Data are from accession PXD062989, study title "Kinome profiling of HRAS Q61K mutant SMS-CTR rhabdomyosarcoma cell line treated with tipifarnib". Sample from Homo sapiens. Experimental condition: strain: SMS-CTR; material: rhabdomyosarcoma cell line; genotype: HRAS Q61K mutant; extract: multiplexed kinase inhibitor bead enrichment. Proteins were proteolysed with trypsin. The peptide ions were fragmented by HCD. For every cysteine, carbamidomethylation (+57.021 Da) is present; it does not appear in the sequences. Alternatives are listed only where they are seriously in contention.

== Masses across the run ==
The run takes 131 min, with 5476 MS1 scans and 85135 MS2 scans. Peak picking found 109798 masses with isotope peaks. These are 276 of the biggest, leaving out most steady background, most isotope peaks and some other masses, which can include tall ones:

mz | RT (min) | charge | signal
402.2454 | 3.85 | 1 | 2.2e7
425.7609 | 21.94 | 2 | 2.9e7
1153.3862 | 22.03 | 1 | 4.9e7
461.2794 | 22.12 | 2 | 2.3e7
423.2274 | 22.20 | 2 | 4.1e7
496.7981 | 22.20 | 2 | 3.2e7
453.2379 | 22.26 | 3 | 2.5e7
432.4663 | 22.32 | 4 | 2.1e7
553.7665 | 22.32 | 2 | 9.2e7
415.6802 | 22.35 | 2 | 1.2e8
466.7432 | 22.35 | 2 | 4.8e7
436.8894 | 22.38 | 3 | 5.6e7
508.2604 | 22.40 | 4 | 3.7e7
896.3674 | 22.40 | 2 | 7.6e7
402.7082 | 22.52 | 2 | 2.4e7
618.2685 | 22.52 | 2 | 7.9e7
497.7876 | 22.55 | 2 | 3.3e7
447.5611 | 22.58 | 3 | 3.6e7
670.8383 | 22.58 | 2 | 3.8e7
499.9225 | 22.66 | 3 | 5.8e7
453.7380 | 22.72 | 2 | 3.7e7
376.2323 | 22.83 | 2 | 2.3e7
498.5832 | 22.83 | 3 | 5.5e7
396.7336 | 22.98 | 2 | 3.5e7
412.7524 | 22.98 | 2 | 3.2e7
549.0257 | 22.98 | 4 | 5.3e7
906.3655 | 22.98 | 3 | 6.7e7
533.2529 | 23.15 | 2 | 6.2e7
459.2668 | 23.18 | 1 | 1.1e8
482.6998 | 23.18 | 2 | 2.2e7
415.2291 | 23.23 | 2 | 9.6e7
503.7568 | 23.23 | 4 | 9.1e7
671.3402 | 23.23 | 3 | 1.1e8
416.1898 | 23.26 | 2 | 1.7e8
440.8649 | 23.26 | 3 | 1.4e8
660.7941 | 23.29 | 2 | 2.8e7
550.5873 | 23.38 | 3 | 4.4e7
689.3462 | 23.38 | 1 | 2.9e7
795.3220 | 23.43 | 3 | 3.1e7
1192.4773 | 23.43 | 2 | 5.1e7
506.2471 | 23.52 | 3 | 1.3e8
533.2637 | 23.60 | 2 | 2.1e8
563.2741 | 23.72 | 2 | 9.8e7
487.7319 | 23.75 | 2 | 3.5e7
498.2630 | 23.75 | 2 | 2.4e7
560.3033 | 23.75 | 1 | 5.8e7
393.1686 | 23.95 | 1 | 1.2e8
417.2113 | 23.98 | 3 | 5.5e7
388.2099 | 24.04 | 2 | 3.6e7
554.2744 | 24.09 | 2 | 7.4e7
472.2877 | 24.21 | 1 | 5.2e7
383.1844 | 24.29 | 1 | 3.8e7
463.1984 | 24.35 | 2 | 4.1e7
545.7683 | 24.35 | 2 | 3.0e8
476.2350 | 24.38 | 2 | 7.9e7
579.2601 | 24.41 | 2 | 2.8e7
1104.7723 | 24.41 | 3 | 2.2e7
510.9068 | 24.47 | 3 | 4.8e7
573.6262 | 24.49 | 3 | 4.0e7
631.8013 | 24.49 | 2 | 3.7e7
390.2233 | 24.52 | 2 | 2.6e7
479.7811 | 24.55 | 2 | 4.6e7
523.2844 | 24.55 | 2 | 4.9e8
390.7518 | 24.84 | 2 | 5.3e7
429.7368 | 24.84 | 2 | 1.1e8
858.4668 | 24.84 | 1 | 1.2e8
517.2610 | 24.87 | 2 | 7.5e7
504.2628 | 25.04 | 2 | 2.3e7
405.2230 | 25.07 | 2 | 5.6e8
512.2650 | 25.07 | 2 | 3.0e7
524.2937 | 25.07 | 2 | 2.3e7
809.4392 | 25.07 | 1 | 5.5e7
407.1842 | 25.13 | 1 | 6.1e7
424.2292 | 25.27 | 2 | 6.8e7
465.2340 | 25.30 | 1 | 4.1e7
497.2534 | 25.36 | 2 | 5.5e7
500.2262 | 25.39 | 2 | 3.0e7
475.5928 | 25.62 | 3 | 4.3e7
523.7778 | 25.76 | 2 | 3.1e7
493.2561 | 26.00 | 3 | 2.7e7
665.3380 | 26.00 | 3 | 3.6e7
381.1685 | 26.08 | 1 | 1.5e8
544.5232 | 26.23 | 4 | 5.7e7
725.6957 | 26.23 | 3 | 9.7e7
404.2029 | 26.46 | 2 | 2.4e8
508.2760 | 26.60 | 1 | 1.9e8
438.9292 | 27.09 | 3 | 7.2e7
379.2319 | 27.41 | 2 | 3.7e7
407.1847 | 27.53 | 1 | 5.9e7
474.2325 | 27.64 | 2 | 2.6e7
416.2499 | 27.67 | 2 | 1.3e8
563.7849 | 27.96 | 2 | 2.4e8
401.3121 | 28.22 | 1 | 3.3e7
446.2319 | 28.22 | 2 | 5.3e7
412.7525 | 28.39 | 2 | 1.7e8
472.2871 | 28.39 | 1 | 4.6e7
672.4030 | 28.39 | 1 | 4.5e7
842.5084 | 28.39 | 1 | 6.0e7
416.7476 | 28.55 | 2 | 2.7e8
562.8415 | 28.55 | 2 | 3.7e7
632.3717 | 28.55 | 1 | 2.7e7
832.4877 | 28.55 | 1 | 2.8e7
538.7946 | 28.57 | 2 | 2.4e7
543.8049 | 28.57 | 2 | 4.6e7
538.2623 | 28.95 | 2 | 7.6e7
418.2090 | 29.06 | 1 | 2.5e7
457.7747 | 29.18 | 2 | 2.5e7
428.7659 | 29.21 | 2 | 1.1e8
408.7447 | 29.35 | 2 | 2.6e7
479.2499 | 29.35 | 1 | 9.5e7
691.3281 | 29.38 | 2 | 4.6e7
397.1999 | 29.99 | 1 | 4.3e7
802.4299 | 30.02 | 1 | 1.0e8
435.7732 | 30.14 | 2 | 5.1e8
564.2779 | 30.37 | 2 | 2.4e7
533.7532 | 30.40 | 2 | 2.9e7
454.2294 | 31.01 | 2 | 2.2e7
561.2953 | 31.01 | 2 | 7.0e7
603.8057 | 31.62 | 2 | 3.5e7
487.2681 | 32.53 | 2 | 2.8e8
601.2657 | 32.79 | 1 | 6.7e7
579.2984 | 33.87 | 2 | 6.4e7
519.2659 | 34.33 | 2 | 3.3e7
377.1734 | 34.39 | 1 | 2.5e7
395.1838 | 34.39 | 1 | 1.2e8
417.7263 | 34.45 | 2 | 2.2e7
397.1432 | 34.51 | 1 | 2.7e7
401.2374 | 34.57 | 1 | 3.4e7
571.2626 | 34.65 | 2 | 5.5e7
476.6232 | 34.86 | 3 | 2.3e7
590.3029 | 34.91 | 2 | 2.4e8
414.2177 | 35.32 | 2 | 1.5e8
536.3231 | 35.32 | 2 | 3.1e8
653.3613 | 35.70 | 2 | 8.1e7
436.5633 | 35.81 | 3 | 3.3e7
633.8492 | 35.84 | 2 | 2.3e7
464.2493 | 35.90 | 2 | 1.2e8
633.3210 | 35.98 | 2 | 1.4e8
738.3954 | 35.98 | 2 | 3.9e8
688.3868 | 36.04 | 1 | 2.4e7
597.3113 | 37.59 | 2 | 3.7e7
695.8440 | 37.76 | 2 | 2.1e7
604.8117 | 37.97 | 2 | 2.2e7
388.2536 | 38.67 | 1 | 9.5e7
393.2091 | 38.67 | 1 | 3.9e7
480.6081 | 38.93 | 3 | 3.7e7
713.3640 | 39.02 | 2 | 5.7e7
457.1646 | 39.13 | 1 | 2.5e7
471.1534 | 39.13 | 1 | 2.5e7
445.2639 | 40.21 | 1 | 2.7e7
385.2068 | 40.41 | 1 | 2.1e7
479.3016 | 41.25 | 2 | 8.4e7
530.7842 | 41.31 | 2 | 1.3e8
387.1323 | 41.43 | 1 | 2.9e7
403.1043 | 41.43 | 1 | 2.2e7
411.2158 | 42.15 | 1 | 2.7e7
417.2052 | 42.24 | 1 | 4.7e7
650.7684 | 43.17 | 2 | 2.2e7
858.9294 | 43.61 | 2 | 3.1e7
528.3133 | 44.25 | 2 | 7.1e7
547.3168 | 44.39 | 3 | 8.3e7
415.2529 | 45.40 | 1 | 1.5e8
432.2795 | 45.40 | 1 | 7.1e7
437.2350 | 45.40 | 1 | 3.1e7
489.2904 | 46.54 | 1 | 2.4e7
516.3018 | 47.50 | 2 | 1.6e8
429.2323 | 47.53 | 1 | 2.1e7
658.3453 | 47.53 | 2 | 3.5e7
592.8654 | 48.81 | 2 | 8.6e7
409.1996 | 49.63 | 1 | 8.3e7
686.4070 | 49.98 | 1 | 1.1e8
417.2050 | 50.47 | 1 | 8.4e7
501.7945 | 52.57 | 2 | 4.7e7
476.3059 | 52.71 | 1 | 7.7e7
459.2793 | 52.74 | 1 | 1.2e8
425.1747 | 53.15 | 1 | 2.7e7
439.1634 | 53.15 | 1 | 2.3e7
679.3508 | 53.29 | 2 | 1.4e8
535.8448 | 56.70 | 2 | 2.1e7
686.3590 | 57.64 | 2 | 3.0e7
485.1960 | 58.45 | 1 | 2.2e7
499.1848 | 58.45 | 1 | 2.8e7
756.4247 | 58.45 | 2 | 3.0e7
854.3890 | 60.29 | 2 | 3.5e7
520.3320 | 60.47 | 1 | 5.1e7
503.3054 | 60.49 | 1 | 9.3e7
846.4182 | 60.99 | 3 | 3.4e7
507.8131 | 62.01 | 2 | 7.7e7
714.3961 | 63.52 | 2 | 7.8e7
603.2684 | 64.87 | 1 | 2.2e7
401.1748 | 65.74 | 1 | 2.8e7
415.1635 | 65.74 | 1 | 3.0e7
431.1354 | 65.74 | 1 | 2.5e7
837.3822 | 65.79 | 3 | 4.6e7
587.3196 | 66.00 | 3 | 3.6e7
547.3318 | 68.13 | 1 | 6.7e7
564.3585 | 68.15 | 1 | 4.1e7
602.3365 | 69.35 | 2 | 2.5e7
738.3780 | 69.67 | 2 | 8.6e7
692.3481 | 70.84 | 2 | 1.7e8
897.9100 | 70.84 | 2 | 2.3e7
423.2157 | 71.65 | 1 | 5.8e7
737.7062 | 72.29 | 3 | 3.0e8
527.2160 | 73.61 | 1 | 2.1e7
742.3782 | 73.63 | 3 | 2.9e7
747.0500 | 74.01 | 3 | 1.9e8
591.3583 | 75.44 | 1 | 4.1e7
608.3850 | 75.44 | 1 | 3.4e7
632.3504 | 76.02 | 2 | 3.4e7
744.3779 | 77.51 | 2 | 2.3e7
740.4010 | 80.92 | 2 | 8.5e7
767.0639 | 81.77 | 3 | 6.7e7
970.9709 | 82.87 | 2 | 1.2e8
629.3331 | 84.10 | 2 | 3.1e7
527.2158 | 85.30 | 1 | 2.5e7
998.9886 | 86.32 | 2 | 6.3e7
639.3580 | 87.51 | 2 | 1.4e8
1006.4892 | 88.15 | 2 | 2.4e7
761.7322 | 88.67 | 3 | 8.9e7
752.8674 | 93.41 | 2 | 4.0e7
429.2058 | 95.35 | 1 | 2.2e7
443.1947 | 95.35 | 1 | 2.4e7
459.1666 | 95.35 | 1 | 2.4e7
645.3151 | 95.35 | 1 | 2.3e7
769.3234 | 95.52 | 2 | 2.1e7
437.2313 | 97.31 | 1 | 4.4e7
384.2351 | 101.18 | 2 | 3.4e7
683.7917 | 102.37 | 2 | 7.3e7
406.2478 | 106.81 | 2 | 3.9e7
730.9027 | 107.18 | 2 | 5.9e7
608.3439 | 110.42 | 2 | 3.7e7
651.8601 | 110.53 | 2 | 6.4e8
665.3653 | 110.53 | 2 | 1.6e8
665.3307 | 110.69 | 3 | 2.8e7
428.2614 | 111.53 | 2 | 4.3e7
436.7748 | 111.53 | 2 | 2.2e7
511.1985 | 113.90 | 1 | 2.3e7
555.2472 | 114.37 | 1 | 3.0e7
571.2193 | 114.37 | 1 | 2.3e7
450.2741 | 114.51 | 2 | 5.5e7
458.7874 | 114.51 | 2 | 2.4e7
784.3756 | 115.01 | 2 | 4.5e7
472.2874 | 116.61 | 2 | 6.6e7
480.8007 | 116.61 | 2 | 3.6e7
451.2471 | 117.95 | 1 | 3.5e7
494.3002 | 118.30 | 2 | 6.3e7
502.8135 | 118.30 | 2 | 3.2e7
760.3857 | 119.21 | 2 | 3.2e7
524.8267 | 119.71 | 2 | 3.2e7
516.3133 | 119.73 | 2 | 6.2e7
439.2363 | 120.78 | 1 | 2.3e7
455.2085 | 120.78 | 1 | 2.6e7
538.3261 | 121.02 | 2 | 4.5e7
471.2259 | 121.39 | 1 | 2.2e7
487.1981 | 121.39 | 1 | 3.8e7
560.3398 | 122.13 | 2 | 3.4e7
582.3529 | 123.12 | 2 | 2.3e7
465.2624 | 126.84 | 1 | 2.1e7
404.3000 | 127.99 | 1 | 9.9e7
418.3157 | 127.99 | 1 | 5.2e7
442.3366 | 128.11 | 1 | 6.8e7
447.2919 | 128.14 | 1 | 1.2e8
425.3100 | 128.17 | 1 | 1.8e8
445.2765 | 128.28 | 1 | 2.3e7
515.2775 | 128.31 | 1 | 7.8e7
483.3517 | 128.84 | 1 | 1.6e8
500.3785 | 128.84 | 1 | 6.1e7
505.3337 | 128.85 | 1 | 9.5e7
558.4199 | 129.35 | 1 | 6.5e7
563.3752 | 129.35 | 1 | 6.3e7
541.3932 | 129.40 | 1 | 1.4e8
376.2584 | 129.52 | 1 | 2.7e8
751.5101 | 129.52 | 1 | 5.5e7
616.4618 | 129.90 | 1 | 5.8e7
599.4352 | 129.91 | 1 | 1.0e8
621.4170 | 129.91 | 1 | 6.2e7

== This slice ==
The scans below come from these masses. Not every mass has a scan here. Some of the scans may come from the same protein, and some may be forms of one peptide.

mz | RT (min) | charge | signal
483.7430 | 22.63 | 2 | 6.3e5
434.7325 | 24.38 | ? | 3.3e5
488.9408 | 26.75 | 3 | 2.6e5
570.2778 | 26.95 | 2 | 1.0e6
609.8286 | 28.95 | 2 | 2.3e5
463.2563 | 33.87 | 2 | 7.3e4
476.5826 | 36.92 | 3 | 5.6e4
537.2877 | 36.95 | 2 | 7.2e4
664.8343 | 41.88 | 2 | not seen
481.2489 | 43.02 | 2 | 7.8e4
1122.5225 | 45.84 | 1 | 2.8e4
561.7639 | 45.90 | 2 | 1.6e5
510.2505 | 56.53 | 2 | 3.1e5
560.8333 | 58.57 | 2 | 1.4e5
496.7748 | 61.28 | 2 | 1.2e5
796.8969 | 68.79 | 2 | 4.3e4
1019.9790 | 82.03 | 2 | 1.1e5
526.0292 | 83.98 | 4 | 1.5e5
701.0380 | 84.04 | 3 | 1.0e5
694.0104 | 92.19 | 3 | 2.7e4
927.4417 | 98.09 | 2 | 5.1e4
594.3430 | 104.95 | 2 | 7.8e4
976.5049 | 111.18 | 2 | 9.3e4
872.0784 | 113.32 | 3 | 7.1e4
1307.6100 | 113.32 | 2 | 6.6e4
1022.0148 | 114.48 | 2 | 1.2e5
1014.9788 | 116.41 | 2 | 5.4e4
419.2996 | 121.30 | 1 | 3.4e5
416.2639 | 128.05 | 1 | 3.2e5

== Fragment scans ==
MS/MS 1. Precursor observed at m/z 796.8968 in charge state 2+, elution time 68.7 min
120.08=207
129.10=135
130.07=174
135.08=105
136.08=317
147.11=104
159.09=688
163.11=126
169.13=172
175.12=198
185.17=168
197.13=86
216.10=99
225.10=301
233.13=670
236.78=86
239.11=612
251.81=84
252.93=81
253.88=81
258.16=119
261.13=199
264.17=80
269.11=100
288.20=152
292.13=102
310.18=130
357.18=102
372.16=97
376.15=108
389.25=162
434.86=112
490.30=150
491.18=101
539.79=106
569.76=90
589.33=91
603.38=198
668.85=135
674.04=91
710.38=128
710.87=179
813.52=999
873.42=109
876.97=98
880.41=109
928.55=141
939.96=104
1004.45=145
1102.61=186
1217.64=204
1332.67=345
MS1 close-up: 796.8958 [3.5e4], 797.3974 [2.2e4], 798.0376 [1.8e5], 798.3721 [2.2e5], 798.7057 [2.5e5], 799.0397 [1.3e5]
Fragment annotation: {"y1 +R": 175.12, "y2 +I": 288.20, "y3 +T": 389.25, "y4 +T": 490.30, "y5 +L": 603.38, "y7 +PI": 813.52, "y8 +D": 928.55, "y10 +SS": 1102.61, "y11 +D": 1217.64, "y12 +D": 1332.67, "b2 +M(ox)L": 261.13, "b3 +D": 376.15, "b4 +D": 491.18, "b2-CH4SO": 197.13, "a2": 233.13}
Top hit: M(ox)LDDSSDPILTTIR
Estimated confidence: 99%
Source protein: Glycogen [starch] synthase, muscle (GYS1, P13807)

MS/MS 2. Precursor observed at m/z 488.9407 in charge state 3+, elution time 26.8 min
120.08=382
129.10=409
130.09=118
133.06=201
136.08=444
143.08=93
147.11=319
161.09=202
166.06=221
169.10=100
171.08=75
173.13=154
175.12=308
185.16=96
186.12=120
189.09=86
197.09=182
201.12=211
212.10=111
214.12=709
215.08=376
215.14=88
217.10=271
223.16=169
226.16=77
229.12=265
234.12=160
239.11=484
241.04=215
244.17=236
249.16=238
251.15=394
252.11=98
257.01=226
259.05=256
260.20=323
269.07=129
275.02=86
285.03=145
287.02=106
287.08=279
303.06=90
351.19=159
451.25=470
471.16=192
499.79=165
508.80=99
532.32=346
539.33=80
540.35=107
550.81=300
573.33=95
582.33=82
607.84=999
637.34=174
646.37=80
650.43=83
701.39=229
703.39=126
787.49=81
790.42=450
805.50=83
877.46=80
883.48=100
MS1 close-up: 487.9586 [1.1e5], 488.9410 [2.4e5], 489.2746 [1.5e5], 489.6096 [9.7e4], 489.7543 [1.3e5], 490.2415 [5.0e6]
Fragment annotation: {"y1 +R": 175.12, "y9++": 550.81, "y10++ +N": 607.84, "y11+++ +H": 451.25, "b2 +LH": 251.15, "y5-NH3": 637.34, "y7-NH3": 883.48, "a2": 223.16, "immonium F": 120.08}
Top hit: LHNSIFVPRPER
Estimated confidence: 70%
Source protein: Insulin-like growth factor 1 receptor (IGF1R, P08069), if the peptide is right

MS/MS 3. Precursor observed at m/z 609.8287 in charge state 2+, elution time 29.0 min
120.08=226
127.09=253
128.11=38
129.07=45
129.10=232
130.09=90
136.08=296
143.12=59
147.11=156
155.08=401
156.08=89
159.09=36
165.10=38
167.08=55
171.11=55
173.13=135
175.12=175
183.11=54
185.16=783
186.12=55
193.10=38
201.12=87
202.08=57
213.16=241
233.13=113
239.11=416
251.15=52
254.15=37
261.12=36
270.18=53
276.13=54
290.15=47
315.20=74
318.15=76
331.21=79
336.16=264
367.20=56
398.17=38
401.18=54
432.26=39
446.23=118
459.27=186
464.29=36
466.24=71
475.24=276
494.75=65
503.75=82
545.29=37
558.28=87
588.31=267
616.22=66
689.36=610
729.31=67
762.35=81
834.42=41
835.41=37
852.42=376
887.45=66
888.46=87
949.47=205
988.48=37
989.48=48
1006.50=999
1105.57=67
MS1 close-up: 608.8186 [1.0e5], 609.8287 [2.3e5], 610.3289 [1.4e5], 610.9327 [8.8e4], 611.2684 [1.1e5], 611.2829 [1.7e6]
Fragment annotation: {"y1 +R": 175.12, "y3 +GV": 331.21, "y4 +Q": 459.27, "y5 +E": 588.31, "y6 +T": 689.36, "y7 +Y": 852.42, "y8 +P": 949.47, "y8++": 475.24, "y9 +G": 1006.50, "y9++": 503.75, "y10 +V": 1105.57, "b2 +LV": 213.16, "b3 +G": 270.18, "y7-H2O": 834.42, "y8-H2O++": 466.24, "y9-H2O": 988.48, "y9-NH3": 989.48, "y9-H2O++": 494.75, "a2": 185.16, "GP-CO internal": 127.09, "GP internal": 155.08, "PY-CO internal": 233.13, "VGP internal": 254.15, "PY internal": 261.12, "GPY internal": 318.15, "immonium Y": 136.08}
Top hit: LVGPYTEQGVR
Estimated confidence: 99%
Source protein: Glycogen [starch] synthase, muscle (GYS1, P13807)

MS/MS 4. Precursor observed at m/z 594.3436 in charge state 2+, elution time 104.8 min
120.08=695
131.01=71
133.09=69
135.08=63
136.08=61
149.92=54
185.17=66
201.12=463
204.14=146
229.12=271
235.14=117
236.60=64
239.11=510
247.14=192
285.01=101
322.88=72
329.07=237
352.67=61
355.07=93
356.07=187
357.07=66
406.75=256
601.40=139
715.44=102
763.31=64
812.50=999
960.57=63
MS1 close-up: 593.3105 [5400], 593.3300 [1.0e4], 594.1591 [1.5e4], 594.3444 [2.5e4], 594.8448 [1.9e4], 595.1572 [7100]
Fragment annotation: {"y5": 601.40, "y6 +N": 715.44, "y7 +P": 812.50, "y7++": 406.75, "b2 +DL": 229.12, "a2": 201.12, "immonium F": 120.08}
Top hit: DLFPNLTVIR
Estimated confidence: 85%
Source protein: Insulin-like growth factor 1 receptor (IGF1R, P08069) (or a close relative)

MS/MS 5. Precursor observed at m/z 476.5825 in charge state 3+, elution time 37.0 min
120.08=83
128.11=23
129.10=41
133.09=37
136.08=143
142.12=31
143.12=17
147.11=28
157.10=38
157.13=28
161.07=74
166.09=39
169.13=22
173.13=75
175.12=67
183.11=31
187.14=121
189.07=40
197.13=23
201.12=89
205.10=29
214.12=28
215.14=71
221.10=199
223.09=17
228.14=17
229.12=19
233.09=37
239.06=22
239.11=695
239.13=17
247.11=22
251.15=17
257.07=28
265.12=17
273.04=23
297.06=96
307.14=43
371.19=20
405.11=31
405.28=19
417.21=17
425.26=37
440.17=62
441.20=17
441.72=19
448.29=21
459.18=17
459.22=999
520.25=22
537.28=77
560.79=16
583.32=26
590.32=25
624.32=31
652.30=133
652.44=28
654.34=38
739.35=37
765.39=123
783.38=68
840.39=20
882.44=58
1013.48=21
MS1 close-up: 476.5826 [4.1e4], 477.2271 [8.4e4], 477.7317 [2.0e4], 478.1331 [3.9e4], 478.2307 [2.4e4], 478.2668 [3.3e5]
Fragment annotation: {"y1 +R": 175.12, "y3 +HI": 425.26, "y5 +ND": 654.34, "y6 +E": 783.38, "y7 +V": 882.44, "y7++": 441.72, "y8 +M": 1013.48, "b2 +VT": 201.12, "b2-H2O": 183.11, "a2": 173.13}
Top hit: VTLTMVENDHIR
Estimated confidence: 90%
Source protein: Insulin-like growth factor 1 receptor (IGF1R, P08069)

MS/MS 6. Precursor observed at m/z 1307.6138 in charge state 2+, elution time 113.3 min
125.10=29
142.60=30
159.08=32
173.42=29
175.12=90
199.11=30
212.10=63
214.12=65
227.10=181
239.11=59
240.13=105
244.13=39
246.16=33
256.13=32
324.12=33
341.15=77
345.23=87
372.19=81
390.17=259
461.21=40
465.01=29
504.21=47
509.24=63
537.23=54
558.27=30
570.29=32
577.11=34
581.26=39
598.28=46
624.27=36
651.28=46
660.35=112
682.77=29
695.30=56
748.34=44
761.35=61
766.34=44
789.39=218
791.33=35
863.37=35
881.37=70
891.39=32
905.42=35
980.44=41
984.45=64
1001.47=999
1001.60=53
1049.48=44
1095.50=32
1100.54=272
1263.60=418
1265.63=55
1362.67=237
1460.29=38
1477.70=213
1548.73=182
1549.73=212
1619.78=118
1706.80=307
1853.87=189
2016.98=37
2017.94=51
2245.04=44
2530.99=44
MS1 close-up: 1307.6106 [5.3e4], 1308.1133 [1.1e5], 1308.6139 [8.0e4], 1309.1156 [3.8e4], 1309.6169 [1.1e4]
Fragment annotation: {"y1 +R": 175.12, "y2 +A": 246.16, "y3 +V": 345.23, "y5 +WE": 660.35, "y6 +E": 789.39, "y8 +PD": 1001.47, "y9 +V": 1100.54, "y10 +Y": 1263.60, "y11 +V": 1362.67, "y12 +D": 1477.70, "y13 +A": 1548.73, "y14 +A": 1619.78, "y15 +S": 1706.80, "y16 +F": 1853.87, "b2 +AS": 159.08, "b4 +VN": 372.19, "b6 +PE": 598.28, "b7 +Y": 761.35, "y8-NH3": 984.45, "b3-H2O": 240.13, "b6-NH3": 581.26, "b8-NH3": 891.39, "a6": 570.29, "PE-CO internal": 199.11, "NP internal": 212.10, "VN internal": 214.12, "PE internal": 227.10, "NPE internal": 341.15, "PEY internal": 390.17, "NPEY internal": 504.21, "PEYF internal": 537.23, "PEYFS internal": 624.27, "PEYFSA internal": 695.30, "y13 13C": 1549.73}
Top hit: ASVNPEYFSAADVYVPDEWEVAR
Estimated confidence: 99%
Source protein: Insulin-like growth factor 1 receptor (IGF1R, P08069)

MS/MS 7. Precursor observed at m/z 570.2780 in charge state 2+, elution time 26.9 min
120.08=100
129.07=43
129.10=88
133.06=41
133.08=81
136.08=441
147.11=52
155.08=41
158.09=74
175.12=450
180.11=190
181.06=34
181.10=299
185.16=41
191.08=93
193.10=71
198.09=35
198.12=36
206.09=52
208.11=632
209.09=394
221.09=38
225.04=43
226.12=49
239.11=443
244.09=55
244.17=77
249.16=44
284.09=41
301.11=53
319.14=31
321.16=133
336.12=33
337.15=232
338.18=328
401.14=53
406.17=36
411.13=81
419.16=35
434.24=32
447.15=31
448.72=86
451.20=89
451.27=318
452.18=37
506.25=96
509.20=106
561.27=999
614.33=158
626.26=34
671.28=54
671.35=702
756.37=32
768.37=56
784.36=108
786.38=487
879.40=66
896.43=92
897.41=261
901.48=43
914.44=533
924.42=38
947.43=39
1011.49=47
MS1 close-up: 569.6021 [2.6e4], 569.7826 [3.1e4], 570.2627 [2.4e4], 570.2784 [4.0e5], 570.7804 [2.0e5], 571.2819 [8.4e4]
Fragment annotation: {"y1 +R": 175.12, "y2 +Y": 338.18, "y3 +L": 451.27, "y4 +Y": 614.33, "y5 +G": 671.35, "y6 +D": 786.38, "y7 +Q": 914.44, "y8 +P": 1011.49, "y8++": 506.25, "b2 +QP": 226.12, "y1-NH3": 158.09, "y2-NH3": 321.16, "y3-NH3": 434.24, "y6-H2O": 768.37, "y7-H2O": 896.43, "y7-NH3": 897.41, "y7-H2O++": 448.72, "b2-H2O": 208.11, "b2-NH3": 209.09, "b3-NH3": 337.15, "b4-H2O": 451.20, "b4-NH3": 452.18, "b5-NH3": 509.20, "b6-H2O": 671.28, "b7-H2O": 784.36, "b8-H2O": 947.43, "a2": 198.12, "prec-H2O++": 561.27, "GY-CO internal": 193.10, "GY internal": 221.09, "QD internal": 244.09, "QDG internal": 301.11, "DGY internal": 336.12, "immonium Y": 136.08}
Top hit: QPQDGYLYR
Estimated confidence: 99%
Source protein: Insulin-like growth factor 1 receptor (IGF1R, P08069)

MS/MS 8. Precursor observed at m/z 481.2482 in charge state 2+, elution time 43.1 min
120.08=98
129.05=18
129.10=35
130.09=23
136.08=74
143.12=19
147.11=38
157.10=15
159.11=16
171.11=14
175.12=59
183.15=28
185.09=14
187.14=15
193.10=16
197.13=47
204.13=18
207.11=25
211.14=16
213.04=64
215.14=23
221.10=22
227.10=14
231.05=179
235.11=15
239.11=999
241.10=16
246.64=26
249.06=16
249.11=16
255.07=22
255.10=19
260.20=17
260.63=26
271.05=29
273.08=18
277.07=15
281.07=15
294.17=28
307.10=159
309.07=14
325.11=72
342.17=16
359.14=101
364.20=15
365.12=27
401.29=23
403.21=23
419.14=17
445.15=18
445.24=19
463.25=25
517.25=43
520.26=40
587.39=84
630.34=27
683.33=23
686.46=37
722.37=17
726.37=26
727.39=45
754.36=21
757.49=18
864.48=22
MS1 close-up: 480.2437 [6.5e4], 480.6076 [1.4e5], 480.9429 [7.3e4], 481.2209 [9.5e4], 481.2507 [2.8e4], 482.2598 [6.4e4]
Fragment annotation: {"y1 +R": 175.12, "y3 +PM": 403.21, "y4 +N": 517.25, "y5 +L": 630.34, "y6 +P": 727.39, "y6++": 364.20, "b2 +FS": 235.11, "a2": 207.11, "immonium F": 120.08}
Top hit: FSPLNPMR
Estimated confidence: 80%
Source protein: Heterogeneous nuclear ribonucleoprotein H2 (HNRNPH2, P55795), if the peptide is right

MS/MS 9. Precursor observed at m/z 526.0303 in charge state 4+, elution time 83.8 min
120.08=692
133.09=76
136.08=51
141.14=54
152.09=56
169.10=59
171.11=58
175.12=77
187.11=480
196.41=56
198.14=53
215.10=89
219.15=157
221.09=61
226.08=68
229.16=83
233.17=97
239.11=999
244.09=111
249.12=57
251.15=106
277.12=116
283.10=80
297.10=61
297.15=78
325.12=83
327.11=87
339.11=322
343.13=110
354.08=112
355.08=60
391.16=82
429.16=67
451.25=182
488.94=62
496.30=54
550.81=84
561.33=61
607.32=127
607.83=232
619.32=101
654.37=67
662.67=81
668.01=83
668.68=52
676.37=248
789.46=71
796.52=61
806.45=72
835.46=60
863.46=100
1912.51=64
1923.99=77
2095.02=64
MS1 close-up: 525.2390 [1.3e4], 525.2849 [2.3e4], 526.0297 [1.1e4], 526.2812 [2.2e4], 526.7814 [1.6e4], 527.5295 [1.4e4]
Fragment annotation: {"y1 +R": 175.12, "y5": 654.37, "y9++": 550.81, "y10++ +N": 607.83, "y11++ +H": 676.37, "y11+++": 451.25, "y12+++ +L": 488.94, "y13++ +F": 806.45, "y14++ +N": 863.46, "y16+++ +FE": 668.01, "a2": 219.15, "FEN internal": 391.16, "immonium F": 120.08}
Top hit: VFENFLHNSIFVPRPER
Estimated confidence: 99%
Source protein: Insulin-like growth factor 1 receptor (IGF1R, P08069)

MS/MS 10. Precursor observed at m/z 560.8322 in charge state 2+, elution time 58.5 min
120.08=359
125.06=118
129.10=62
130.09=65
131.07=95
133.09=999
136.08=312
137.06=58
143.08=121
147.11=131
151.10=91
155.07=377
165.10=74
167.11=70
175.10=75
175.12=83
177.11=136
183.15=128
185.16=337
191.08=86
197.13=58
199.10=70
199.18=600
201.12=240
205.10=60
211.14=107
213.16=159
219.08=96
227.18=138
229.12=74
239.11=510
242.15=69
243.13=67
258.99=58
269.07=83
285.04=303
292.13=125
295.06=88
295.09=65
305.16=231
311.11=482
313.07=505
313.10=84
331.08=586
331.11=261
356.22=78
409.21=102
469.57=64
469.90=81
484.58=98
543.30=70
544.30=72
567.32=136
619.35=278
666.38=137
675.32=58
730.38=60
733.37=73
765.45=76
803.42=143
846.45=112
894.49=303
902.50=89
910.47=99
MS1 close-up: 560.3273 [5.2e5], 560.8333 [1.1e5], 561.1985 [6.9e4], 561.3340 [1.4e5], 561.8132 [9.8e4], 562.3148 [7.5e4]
Fragment annotation: {"y1 +K": 147.11, "y5": 567.32, "y6 +V": 666.38, "y7 +V": 765.45, "y8 +E": 894.49, "b2 +LI": 227.18, "b3 +E": 356.22, "y1-H2O": 129.10, "y1-NH3": 130.09, "a2": 199.18, "immonium Y": 136.08}
Top hit: LIEVVTGYVK
Estimated confidence: 80%
Source protein: Insulin-like growth factor 1 receptor (IGF1R, P08069), if the peptide is right

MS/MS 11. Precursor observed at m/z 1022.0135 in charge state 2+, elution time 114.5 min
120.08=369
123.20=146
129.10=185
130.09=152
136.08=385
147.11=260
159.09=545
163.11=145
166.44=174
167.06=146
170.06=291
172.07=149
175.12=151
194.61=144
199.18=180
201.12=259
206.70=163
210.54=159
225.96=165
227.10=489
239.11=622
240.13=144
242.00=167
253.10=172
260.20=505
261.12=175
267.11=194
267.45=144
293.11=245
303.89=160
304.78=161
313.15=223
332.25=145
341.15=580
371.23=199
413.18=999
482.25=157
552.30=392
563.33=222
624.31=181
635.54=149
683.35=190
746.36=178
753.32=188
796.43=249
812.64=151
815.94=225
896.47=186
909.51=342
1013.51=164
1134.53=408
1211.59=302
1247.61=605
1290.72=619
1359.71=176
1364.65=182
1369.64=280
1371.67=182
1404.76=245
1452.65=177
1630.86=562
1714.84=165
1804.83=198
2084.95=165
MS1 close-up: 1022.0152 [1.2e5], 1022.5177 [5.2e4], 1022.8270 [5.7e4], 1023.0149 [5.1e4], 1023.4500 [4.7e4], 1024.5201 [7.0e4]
Fragment annotation: {"y1 +K": 147.11, "y2 +I": 260.20, "y4 +YE": 552.30, "y5 +M": 683.35, "y6 +L": 796.43, "y7 +I": 909.51, "y11": 1290.72, "y12 +N": 1404.76, "y14 +PE": 1630.86, "y14++": 815.94, "b3 +WPE": 413.18, "b6 +PEN": 753.32, "b10": 1134.53, "b11 +I": 1247.61, "y1-H2O": 129.10, "y1-NH3": 130.09, "y3-H2O": 371.23, "prec-NH3++": 1013.51, "NG internal": 172.07, "PE internal": 227.10, "YE internal": 293.11, "PEN internal": 341.15, "immonium Y": 136.08, "immonium W": 159.09}
Top hit: WPEPENPNGLILMYEIK
Estimated confidence: 99%
Source protein: Insulin-like growth factor 1 receptor (IGF1R, P08069)

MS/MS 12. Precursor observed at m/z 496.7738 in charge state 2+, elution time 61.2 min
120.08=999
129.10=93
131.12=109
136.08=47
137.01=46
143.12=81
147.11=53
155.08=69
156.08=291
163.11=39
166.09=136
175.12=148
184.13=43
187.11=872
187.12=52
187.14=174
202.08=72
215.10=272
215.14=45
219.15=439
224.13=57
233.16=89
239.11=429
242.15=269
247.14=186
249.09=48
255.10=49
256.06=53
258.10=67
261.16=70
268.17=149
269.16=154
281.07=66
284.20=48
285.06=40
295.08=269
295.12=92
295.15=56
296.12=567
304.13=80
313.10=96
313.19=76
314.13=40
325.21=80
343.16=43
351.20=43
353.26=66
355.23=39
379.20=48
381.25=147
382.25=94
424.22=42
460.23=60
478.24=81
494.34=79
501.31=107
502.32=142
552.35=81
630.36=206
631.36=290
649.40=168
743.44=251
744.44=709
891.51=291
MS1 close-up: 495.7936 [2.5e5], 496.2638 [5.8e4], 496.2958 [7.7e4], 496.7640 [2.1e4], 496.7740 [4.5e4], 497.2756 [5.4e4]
Fragment annotation: {"y1 +H": 156.08, "y2 +L": 269.16, "y3 +L": 382.25, "y5 +GI": 552.35, "y6 +P": 649.40, "y6++": 325.21, "b2 +DV": 215.10, "a2": 187.11}
Top hit: DVEPGILLH
Estimated confidence: 85%
Source protein: Insulin-like growth factor 1 receptor (IGF1R, P08069)

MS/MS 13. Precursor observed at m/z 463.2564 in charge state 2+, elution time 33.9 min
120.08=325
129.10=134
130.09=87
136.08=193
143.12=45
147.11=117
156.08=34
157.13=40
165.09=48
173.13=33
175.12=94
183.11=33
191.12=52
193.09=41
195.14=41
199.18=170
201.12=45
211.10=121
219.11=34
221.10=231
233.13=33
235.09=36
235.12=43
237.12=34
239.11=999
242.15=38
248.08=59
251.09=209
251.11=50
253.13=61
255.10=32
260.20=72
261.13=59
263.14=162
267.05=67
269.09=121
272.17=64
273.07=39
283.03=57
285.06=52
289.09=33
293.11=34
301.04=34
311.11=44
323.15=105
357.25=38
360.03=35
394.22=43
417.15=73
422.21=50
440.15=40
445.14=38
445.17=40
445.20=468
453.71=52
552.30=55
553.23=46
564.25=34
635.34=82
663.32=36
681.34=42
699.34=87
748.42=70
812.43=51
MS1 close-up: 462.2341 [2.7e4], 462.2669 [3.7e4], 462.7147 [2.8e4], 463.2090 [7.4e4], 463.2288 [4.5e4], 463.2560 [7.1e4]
Against scan 11, the neutral mass is about 1117.51 Da lighter. Shared peaks include scan 11's y1, y2 and y4.
Fragment annotation: {"y1 +K": 147.11, "y2 +I": 260.20, "y4 +YE": 552.30, "y5 +M(ox)": 699.34, "y6 +L": 812.43, "y1-H2O": 129.10, "y1-NH3": 130.09, "y5-CH4SO": 635.34, "y6-CH4SO": 748.42, "a2": 199.18, "immonium Y": 136.08}
Top hit: ILM(ox)YEIK
Estimated confidence: 90%
Source protein: Insulin-like growth factor 1 receptor (IGF1R, P08069)

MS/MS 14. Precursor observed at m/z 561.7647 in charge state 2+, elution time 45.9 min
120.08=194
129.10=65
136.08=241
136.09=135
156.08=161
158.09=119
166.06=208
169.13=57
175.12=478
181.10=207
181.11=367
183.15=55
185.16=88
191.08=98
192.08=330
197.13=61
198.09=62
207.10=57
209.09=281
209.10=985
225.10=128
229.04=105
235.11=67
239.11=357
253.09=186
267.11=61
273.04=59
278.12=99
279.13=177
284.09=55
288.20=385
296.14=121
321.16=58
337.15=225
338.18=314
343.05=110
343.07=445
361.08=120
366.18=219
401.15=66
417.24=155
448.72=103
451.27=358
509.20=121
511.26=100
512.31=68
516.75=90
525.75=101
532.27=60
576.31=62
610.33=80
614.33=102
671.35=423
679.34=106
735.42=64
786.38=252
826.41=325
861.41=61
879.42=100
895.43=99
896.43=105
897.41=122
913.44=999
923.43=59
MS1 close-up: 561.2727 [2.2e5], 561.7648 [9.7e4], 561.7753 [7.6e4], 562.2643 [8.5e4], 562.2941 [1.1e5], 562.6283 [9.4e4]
Against scan 7, this peptide measures about 17.03 Da lighter. Shared peaks include that scan's y1, y2, y3, y4, y5 and y6. Shifted by that mass: scan 7's b2 to 209.09.
Fragment annotation: {"y1 +R": 175.12, "y2 +Y": 338.18, "y3 +L": 451.27, "y4 +Y": 614.33, "y5 +G": 671.35, "y6 +D": 786.38, "b2 +(pyro)-QP": 209.09, "b3 +Q": 337.15, "b5 +DG": 509.20, "y1-NH3": 158.09, "y2-NH3": 321.16, "y7-H2O": 896.43, "y7-NH3": 897.41, "y7-H2O++": 448.72, "b2-H2O": 191.08, "a2": 181.10, "immonium Y": 136.08}
Top hit: (pyro)-QPQDGYLYR
Estimated confidence: 99%
Source protein: Insulin-like growth factor 1 receptor (IGF1R, P08069)

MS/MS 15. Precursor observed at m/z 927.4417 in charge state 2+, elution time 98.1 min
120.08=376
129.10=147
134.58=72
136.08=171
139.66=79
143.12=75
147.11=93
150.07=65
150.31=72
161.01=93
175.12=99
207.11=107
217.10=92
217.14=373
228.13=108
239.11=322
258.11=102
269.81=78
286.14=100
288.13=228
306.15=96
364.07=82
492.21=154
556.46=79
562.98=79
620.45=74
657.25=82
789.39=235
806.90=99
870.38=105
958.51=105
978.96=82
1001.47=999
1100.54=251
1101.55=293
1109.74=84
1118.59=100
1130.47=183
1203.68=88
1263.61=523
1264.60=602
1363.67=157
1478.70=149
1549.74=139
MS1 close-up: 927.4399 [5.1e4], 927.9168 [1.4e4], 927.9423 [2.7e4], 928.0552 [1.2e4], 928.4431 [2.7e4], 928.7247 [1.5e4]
Compared with scan 6, the neutral mass is about 760.34 Da lighter. Recurring here: scan 6's y1, y6, y8, y9 and y10.
Fragment annotation: {"y1 +R": 175.12, "y6": 789.39, "y8 +PD": 1001.47, "y9 +V": 1100.54, "y10 +Y": 1263.61, "b3 +FSA": 306.15, "b5 +AD": 492.21, "b2-H2O": 217.10, "b3-H2O": 288.13, "a2": 207.11, "AAD internal": 258.11, "ADV internal": 286.14, "PDEWE internal": 657.25, "immonium F": 120.08, "immonium Y": 136.08, "y9 13C": 1101.55}
Top hit: FSAADVYVPDEWEVAR
Estimated confidence: 90%
Source protein: Insulin-like growth factor 1 receptor (IGF1R, P08069)

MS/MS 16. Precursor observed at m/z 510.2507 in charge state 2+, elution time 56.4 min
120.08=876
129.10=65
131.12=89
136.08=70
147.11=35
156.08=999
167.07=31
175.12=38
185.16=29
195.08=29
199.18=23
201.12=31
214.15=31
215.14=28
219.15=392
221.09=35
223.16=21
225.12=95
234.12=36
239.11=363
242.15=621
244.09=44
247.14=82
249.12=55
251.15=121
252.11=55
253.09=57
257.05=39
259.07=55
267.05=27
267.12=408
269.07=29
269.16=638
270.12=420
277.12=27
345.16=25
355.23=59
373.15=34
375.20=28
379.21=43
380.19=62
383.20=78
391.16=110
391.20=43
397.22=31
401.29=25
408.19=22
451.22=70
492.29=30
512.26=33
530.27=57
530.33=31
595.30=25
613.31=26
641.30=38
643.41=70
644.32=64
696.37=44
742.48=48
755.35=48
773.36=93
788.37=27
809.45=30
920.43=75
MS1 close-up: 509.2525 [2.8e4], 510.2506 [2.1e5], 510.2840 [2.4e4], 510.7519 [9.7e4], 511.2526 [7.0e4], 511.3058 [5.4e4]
Fragment annotation: {"y2 +HN": 270.12, "y3 +L": 383.20, "y4 +F": 530.27, "y5 +N": 644.32, "y6 +E": 773.36, "y7 +F": 920.43, "b2 +VF": 247.14, "y2-H2O": 252.11, "y2-NH3": 253.09, "y4-H2O": 512.26, "y6-H2O": 755.35, "a2": 219.15, "FEN-H2O internal": 373.15, "NFL internal": 375.20, "FEN internal": 391.16, "immonium F": 120.08}
Top hit: VFENFLHN
Estimated confidence: 99%
Source protein: Insulin-like growth factor 1 receptor (IGF1R, P08069)

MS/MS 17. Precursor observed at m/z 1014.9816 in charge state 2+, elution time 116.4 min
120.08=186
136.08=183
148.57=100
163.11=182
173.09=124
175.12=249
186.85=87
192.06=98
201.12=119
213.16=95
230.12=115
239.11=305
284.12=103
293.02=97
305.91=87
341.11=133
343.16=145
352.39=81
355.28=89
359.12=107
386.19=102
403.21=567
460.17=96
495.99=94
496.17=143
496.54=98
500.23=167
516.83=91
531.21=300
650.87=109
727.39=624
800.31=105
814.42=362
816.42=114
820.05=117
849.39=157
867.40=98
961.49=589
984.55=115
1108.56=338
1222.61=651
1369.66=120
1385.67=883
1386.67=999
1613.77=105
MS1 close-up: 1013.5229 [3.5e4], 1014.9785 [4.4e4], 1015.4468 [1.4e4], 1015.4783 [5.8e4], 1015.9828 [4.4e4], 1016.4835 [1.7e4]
Fragment annotation: {"y1 +R": 175.12, "y3 +PM": 403.21, "y6 +PLN": 727.39, "y7 +S": 814.42, "y8 +F": 961.49, "y9 +F": 1108.56, "y10 +N": 1222.61, "y11 +Y": 1385.67, "y13 +DI": 1613.77, "b2 +AT": 173.09, "b5 +END": 531.21, "y3-NH3": 386.19, "y4-NH3": 500.23, "b3-H2O": 284.12, "END-H2O internal": 341.11, "NDI internal": 343.16, "END internal": 359.12, "TEND internal": 460.17, "immonium F": 120.08, "immonium Y": 136.08, "y11 13C": 1386.67}
Top hit: ATENDIYNFFSPLNPMR
Estimated confidence: 99%
Source protein: Heterogeneous nuclear ribonucleoprotein H2 (HNRNPH2, P55795)

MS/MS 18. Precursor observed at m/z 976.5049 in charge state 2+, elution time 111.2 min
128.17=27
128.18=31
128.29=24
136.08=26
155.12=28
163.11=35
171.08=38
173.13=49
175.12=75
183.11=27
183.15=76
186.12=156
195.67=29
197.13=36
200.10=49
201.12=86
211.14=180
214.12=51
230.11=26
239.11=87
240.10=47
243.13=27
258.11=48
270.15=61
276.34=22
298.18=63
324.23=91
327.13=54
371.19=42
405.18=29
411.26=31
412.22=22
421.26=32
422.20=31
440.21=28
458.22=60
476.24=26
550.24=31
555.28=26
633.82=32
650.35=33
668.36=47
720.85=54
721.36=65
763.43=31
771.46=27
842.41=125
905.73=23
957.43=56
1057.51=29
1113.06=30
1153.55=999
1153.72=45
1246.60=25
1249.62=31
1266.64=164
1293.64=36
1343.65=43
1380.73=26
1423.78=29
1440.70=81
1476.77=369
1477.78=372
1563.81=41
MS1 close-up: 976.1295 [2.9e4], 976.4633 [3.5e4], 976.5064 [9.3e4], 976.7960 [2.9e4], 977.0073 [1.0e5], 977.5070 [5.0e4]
Fragment annotation: {"y1 +R": 175.12, "y3 +FV": 421.26, "y6 +YEE": 842.41, "y7 +D": 957.43, "y9 +PV": 1153.55, "y10 +L": 1266.64, "y10++": 633.82, "y12 +PL": 1476.77, "y13 +S": 1563.81, "b2 +LS": 201.12, "b5 +STS": 476.24, "y10-NH3": 1249.62, "b2-H2O": 183.11, "b3-H2O": 270.15, "b4-H2O": 371.19, "b5-H2O": 458.22, "b6-H2O": 555.28, "b7-H2O": 668.36, "a2": 173.13, "PL-CO internal": 183.15, "PV internal": 197.13, "PL internal": 211.14, "SPL internal": 298.18, "PLL internal": 324.23, "SPLL internal": 411.26, "immonium Y": 136.08, "y12 13C": 1477.78}
Top hit: LSSTSPLLPVDYEEFVR
Estimated confidence: 99%
Source protein: Glycogen [starch] synthase, muscle (GYS1, P13807)

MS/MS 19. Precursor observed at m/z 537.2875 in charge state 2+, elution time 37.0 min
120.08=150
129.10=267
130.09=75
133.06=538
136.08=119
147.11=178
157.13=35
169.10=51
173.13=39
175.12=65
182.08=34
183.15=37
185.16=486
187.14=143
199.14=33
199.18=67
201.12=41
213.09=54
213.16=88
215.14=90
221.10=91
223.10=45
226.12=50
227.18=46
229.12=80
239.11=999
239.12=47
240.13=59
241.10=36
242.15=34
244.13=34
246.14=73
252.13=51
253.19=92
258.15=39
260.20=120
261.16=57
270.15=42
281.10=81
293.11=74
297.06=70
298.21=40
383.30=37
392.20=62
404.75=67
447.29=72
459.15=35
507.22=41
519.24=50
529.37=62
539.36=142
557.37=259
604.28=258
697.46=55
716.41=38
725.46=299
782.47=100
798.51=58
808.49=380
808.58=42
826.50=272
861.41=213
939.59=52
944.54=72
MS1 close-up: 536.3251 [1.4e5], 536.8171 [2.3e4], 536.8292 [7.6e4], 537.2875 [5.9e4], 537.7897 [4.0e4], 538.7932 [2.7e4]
Fragment annotation: {"y1 +K": 147.11, "y2 +N": 261.16, "y3 +M": 392.20, "y4 +D": 507.22, "y5 +P": 604.28, "y8 +GSL": 861.41, "b2 +LV": 213.16, "y1-H2O": 129.10, "y1-NH3": 130.09, "y2-NH3": 244.13, "a2": 185.16}
Top hit: LVGSLPDMNK
Estimated confidence: 99%
Source protein: Glycogen [starch] synthase, muscle (GYS1, P13807)

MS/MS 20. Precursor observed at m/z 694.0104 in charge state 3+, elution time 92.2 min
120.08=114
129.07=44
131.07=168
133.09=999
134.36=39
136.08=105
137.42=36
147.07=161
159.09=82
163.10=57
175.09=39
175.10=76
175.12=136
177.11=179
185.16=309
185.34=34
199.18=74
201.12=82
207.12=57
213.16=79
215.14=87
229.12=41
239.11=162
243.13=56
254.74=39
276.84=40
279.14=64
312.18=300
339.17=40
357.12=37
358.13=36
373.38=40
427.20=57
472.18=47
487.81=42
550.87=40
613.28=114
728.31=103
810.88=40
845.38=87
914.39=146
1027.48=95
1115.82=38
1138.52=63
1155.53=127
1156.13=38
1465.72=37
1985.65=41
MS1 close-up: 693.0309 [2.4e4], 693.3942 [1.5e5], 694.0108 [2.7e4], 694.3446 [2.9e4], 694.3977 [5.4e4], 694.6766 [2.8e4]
Fragment annotation: {"y1 +R": 175.12, "y2 +H": 312.18, "y3 +D": 427.20, "y4 +W": 613.28, "y5 +D": 728.31, "y6 +W": 914.39, "y7 +L": 1027.48, "y8 +Q": 1155.53, "b2 +VL": 213.16, "a2": 185.16, "DNQ internal": 358.13, "DNQN internal": 472.18, "immonium W": 159.09}
Top hit: VLDNQNLQQLWDWDHR
Estimated confidence: 90%
Source protein: Insulin-like growth factor 1 receptor (IGF1R, P08069)

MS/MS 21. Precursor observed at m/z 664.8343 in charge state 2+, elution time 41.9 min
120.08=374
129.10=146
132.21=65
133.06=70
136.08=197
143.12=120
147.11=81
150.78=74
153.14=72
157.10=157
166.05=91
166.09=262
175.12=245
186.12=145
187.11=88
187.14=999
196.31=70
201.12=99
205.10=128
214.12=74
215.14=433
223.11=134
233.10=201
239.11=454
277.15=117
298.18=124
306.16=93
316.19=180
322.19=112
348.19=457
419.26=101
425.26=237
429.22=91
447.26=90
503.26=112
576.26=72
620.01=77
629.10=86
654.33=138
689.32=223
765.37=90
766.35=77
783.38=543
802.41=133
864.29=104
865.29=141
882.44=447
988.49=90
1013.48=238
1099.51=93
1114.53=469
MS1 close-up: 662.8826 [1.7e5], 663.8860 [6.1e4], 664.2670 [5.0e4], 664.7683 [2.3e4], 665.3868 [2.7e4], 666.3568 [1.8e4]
Relative to scan 5, this peptide measures about 99.07 Da lighter. Recurring here: scan 5's y1, y3, y5, y6, y7 and y8.
Fragment annotation: {"y1 +R": 175.12, "y3 +HI": 425.26, "y5 +ND": 654.33, "y6 +E": 783.38, "y7 +V": 882.44, "y8 +M": 1013.48, "y9 +T": 1114.53, "b2 +TL": 215.14, "b3 +T": 316.19, "y6-NH3": 766.35, "b3-H2O": 298.18, "b4-H2O": 429.22, "a2": 187.14, "TM-CO internal": 205.10, "TM internal": 233.10}
Top hit: TLTMVENDHIR
Estimated confidence: 99%
Source protein: Insulin-like growth factor 1 receptor (IGF1R, P08069)

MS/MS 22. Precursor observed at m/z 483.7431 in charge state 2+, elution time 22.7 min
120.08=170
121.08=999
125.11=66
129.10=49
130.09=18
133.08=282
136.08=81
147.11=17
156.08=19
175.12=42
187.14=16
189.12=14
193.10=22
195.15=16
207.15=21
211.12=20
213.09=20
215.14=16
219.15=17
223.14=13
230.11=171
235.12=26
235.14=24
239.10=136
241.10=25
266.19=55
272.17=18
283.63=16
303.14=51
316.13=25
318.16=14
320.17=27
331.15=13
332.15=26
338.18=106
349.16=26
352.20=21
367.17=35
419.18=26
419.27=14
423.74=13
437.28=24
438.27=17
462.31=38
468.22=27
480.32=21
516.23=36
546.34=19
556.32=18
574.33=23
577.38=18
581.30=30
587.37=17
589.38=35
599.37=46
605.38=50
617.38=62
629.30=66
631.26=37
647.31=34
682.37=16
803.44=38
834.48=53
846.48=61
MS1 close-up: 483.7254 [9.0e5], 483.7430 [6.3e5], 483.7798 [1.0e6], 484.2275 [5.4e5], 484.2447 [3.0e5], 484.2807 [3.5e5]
Fragment annotation: {"y1 +R": 175.12, "y2 +Y": 338.18, "y5 +PPD": 647.31, "b2 +YR": 320.17, "b5 +PPD": 629.30, "b2-NH3": 303.14, "immonium Y": 136.08}
Top hit: YRPPDYR
Estimated confidence: 65%
Source protein: Insulin-like growth factor 1 receptor (IGF1R, P08069), if the peptide is right

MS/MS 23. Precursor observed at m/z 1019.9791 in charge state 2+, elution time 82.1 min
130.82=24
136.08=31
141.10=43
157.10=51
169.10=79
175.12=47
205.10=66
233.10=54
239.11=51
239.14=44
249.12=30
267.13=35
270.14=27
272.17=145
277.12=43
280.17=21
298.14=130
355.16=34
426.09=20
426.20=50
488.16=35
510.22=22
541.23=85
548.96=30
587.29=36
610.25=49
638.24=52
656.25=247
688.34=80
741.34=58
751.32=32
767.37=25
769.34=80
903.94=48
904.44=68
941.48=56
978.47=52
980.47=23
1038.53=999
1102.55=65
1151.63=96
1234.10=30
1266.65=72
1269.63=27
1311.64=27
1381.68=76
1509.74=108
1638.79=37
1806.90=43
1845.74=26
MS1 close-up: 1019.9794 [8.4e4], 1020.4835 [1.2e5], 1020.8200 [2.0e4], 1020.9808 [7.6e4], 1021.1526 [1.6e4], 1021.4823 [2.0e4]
Fragment annotation: {"y1 +R": 175.12, "y2 +P": 272.17, "y4 +WE": 587.29, "y5 +T": 688.34, "y8 +GPV": 941.48, "y9 +P": 1038.53, "y10 +I": 1151.63, "y11 +D": 1266.65, "y12 +D": 1381.68, "y14 +GA": 1509.74, "y15 +E": 1638.79, "y17 +PA": 1806.90, "y17++": 903.94, "b2 +TM": 233.10, "a2": 205.10, "PA-CO internal": 141.10, "PA internal": 169.10, "PAE internal": 298.14, "PAEG internal": 355.16, "PAEGA internal": 426.20, "PAEGAD internal": 541.23, "y17++ 13C": 904.44}
Top hit: TMPAEGADDIPGPVTWEPR
Estimated confidence: 99%
Source protein: Insulin-like growth factor 1 receptor (IGF1R, P08069)

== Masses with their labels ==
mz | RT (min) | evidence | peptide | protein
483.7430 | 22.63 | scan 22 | YRPPDYR (uncertain) | IGF1R, if the peptide is right
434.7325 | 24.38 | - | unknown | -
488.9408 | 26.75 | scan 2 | LHNSIFVPRPER (uncertain) | IGF1R, if the peptide is right
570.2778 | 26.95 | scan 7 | QPQDGYLYR | IGF1R
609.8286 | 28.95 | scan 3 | LVGPYTEQGVR | GYS1
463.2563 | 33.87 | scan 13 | ILM(ox)YEIK | IGF1R
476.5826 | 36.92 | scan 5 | VTLTMVENDHIR | IGF1R
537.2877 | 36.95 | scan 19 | LVGSLPDMNK | GYS1
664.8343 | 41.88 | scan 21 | TLTMVENDHIR | IGF1R
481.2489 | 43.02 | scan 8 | FSPLNPMR (uncertain) | HNRNPH2, if the peptide is right
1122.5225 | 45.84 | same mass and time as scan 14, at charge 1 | (pyro)-QPQDGYLYR | IGF1R
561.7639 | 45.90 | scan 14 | (pyro)-QPQDGYLYR | IGF1R
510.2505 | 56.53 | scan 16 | VFENFLHN | IGF1R
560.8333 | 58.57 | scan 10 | LIEVVTGYVK (uncertain) | IGF1R, if the peptide is right
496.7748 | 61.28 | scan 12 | DVEPGILLH | IGF1R
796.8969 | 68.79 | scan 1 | M(ox)LDDSSDPILTTIR | GYS1
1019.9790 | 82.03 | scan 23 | TMPAEGADDIPGPVTWEPR | IGF1R
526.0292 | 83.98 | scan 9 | VFENFLHNSIFVPRPER | IGF1R
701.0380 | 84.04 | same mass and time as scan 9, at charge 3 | VFENFLHNSIFVPRPER | IGF1R
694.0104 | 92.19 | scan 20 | VLDNQNLQQLWDWDHR | IGF1R
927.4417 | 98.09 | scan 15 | FSAADVYVPDEWEVAR | IGF1R
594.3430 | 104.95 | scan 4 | DLFPNLTVIR | IGF1R (or a close relative)
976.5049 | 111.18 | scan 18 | LSSTSPLLPVDYEEFVR | GYS1
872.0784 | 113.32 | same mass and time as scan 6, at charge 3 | ASVNPEYFSAADVYVPDEWEVAR | IGF1R
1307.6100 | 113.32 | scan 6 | ASVNPEYFSAADVYVPDEWEVAR | IGF1R
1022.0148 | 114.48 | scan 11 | WPEPENPNGLILMYEIK | IGF1R
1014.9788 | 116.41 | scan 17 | ATENDIYNFFSPLNPMR | HNRNPH2
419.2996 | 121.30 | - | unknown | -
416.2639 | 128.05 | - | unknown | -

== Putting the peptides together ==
- Scans 1, 3, 18 and 19: 4 peptides of Glycogen [starch] synthase, muscle (GYS1, P13807). These scans cover residues 64-74, 409-418, 448-461 and 482-498 of its 737 residues.
- Scans 4, 5, 6, 7, 9, 11, 12, 13, 14, 15, 16, 20, 21 and 23: 13 peptides of Insulin-like growth factor 1 receptor (IGF1R, P08069). These scans cover residues 98-107, 422-437, 561-569, 584-595, 651-659, 721-737, 825-843, 852-868 and 974-996 of its 1367 residues. 1 of the peptides could also come from a close relative. Scans 2, 10 and 22 may belong here too.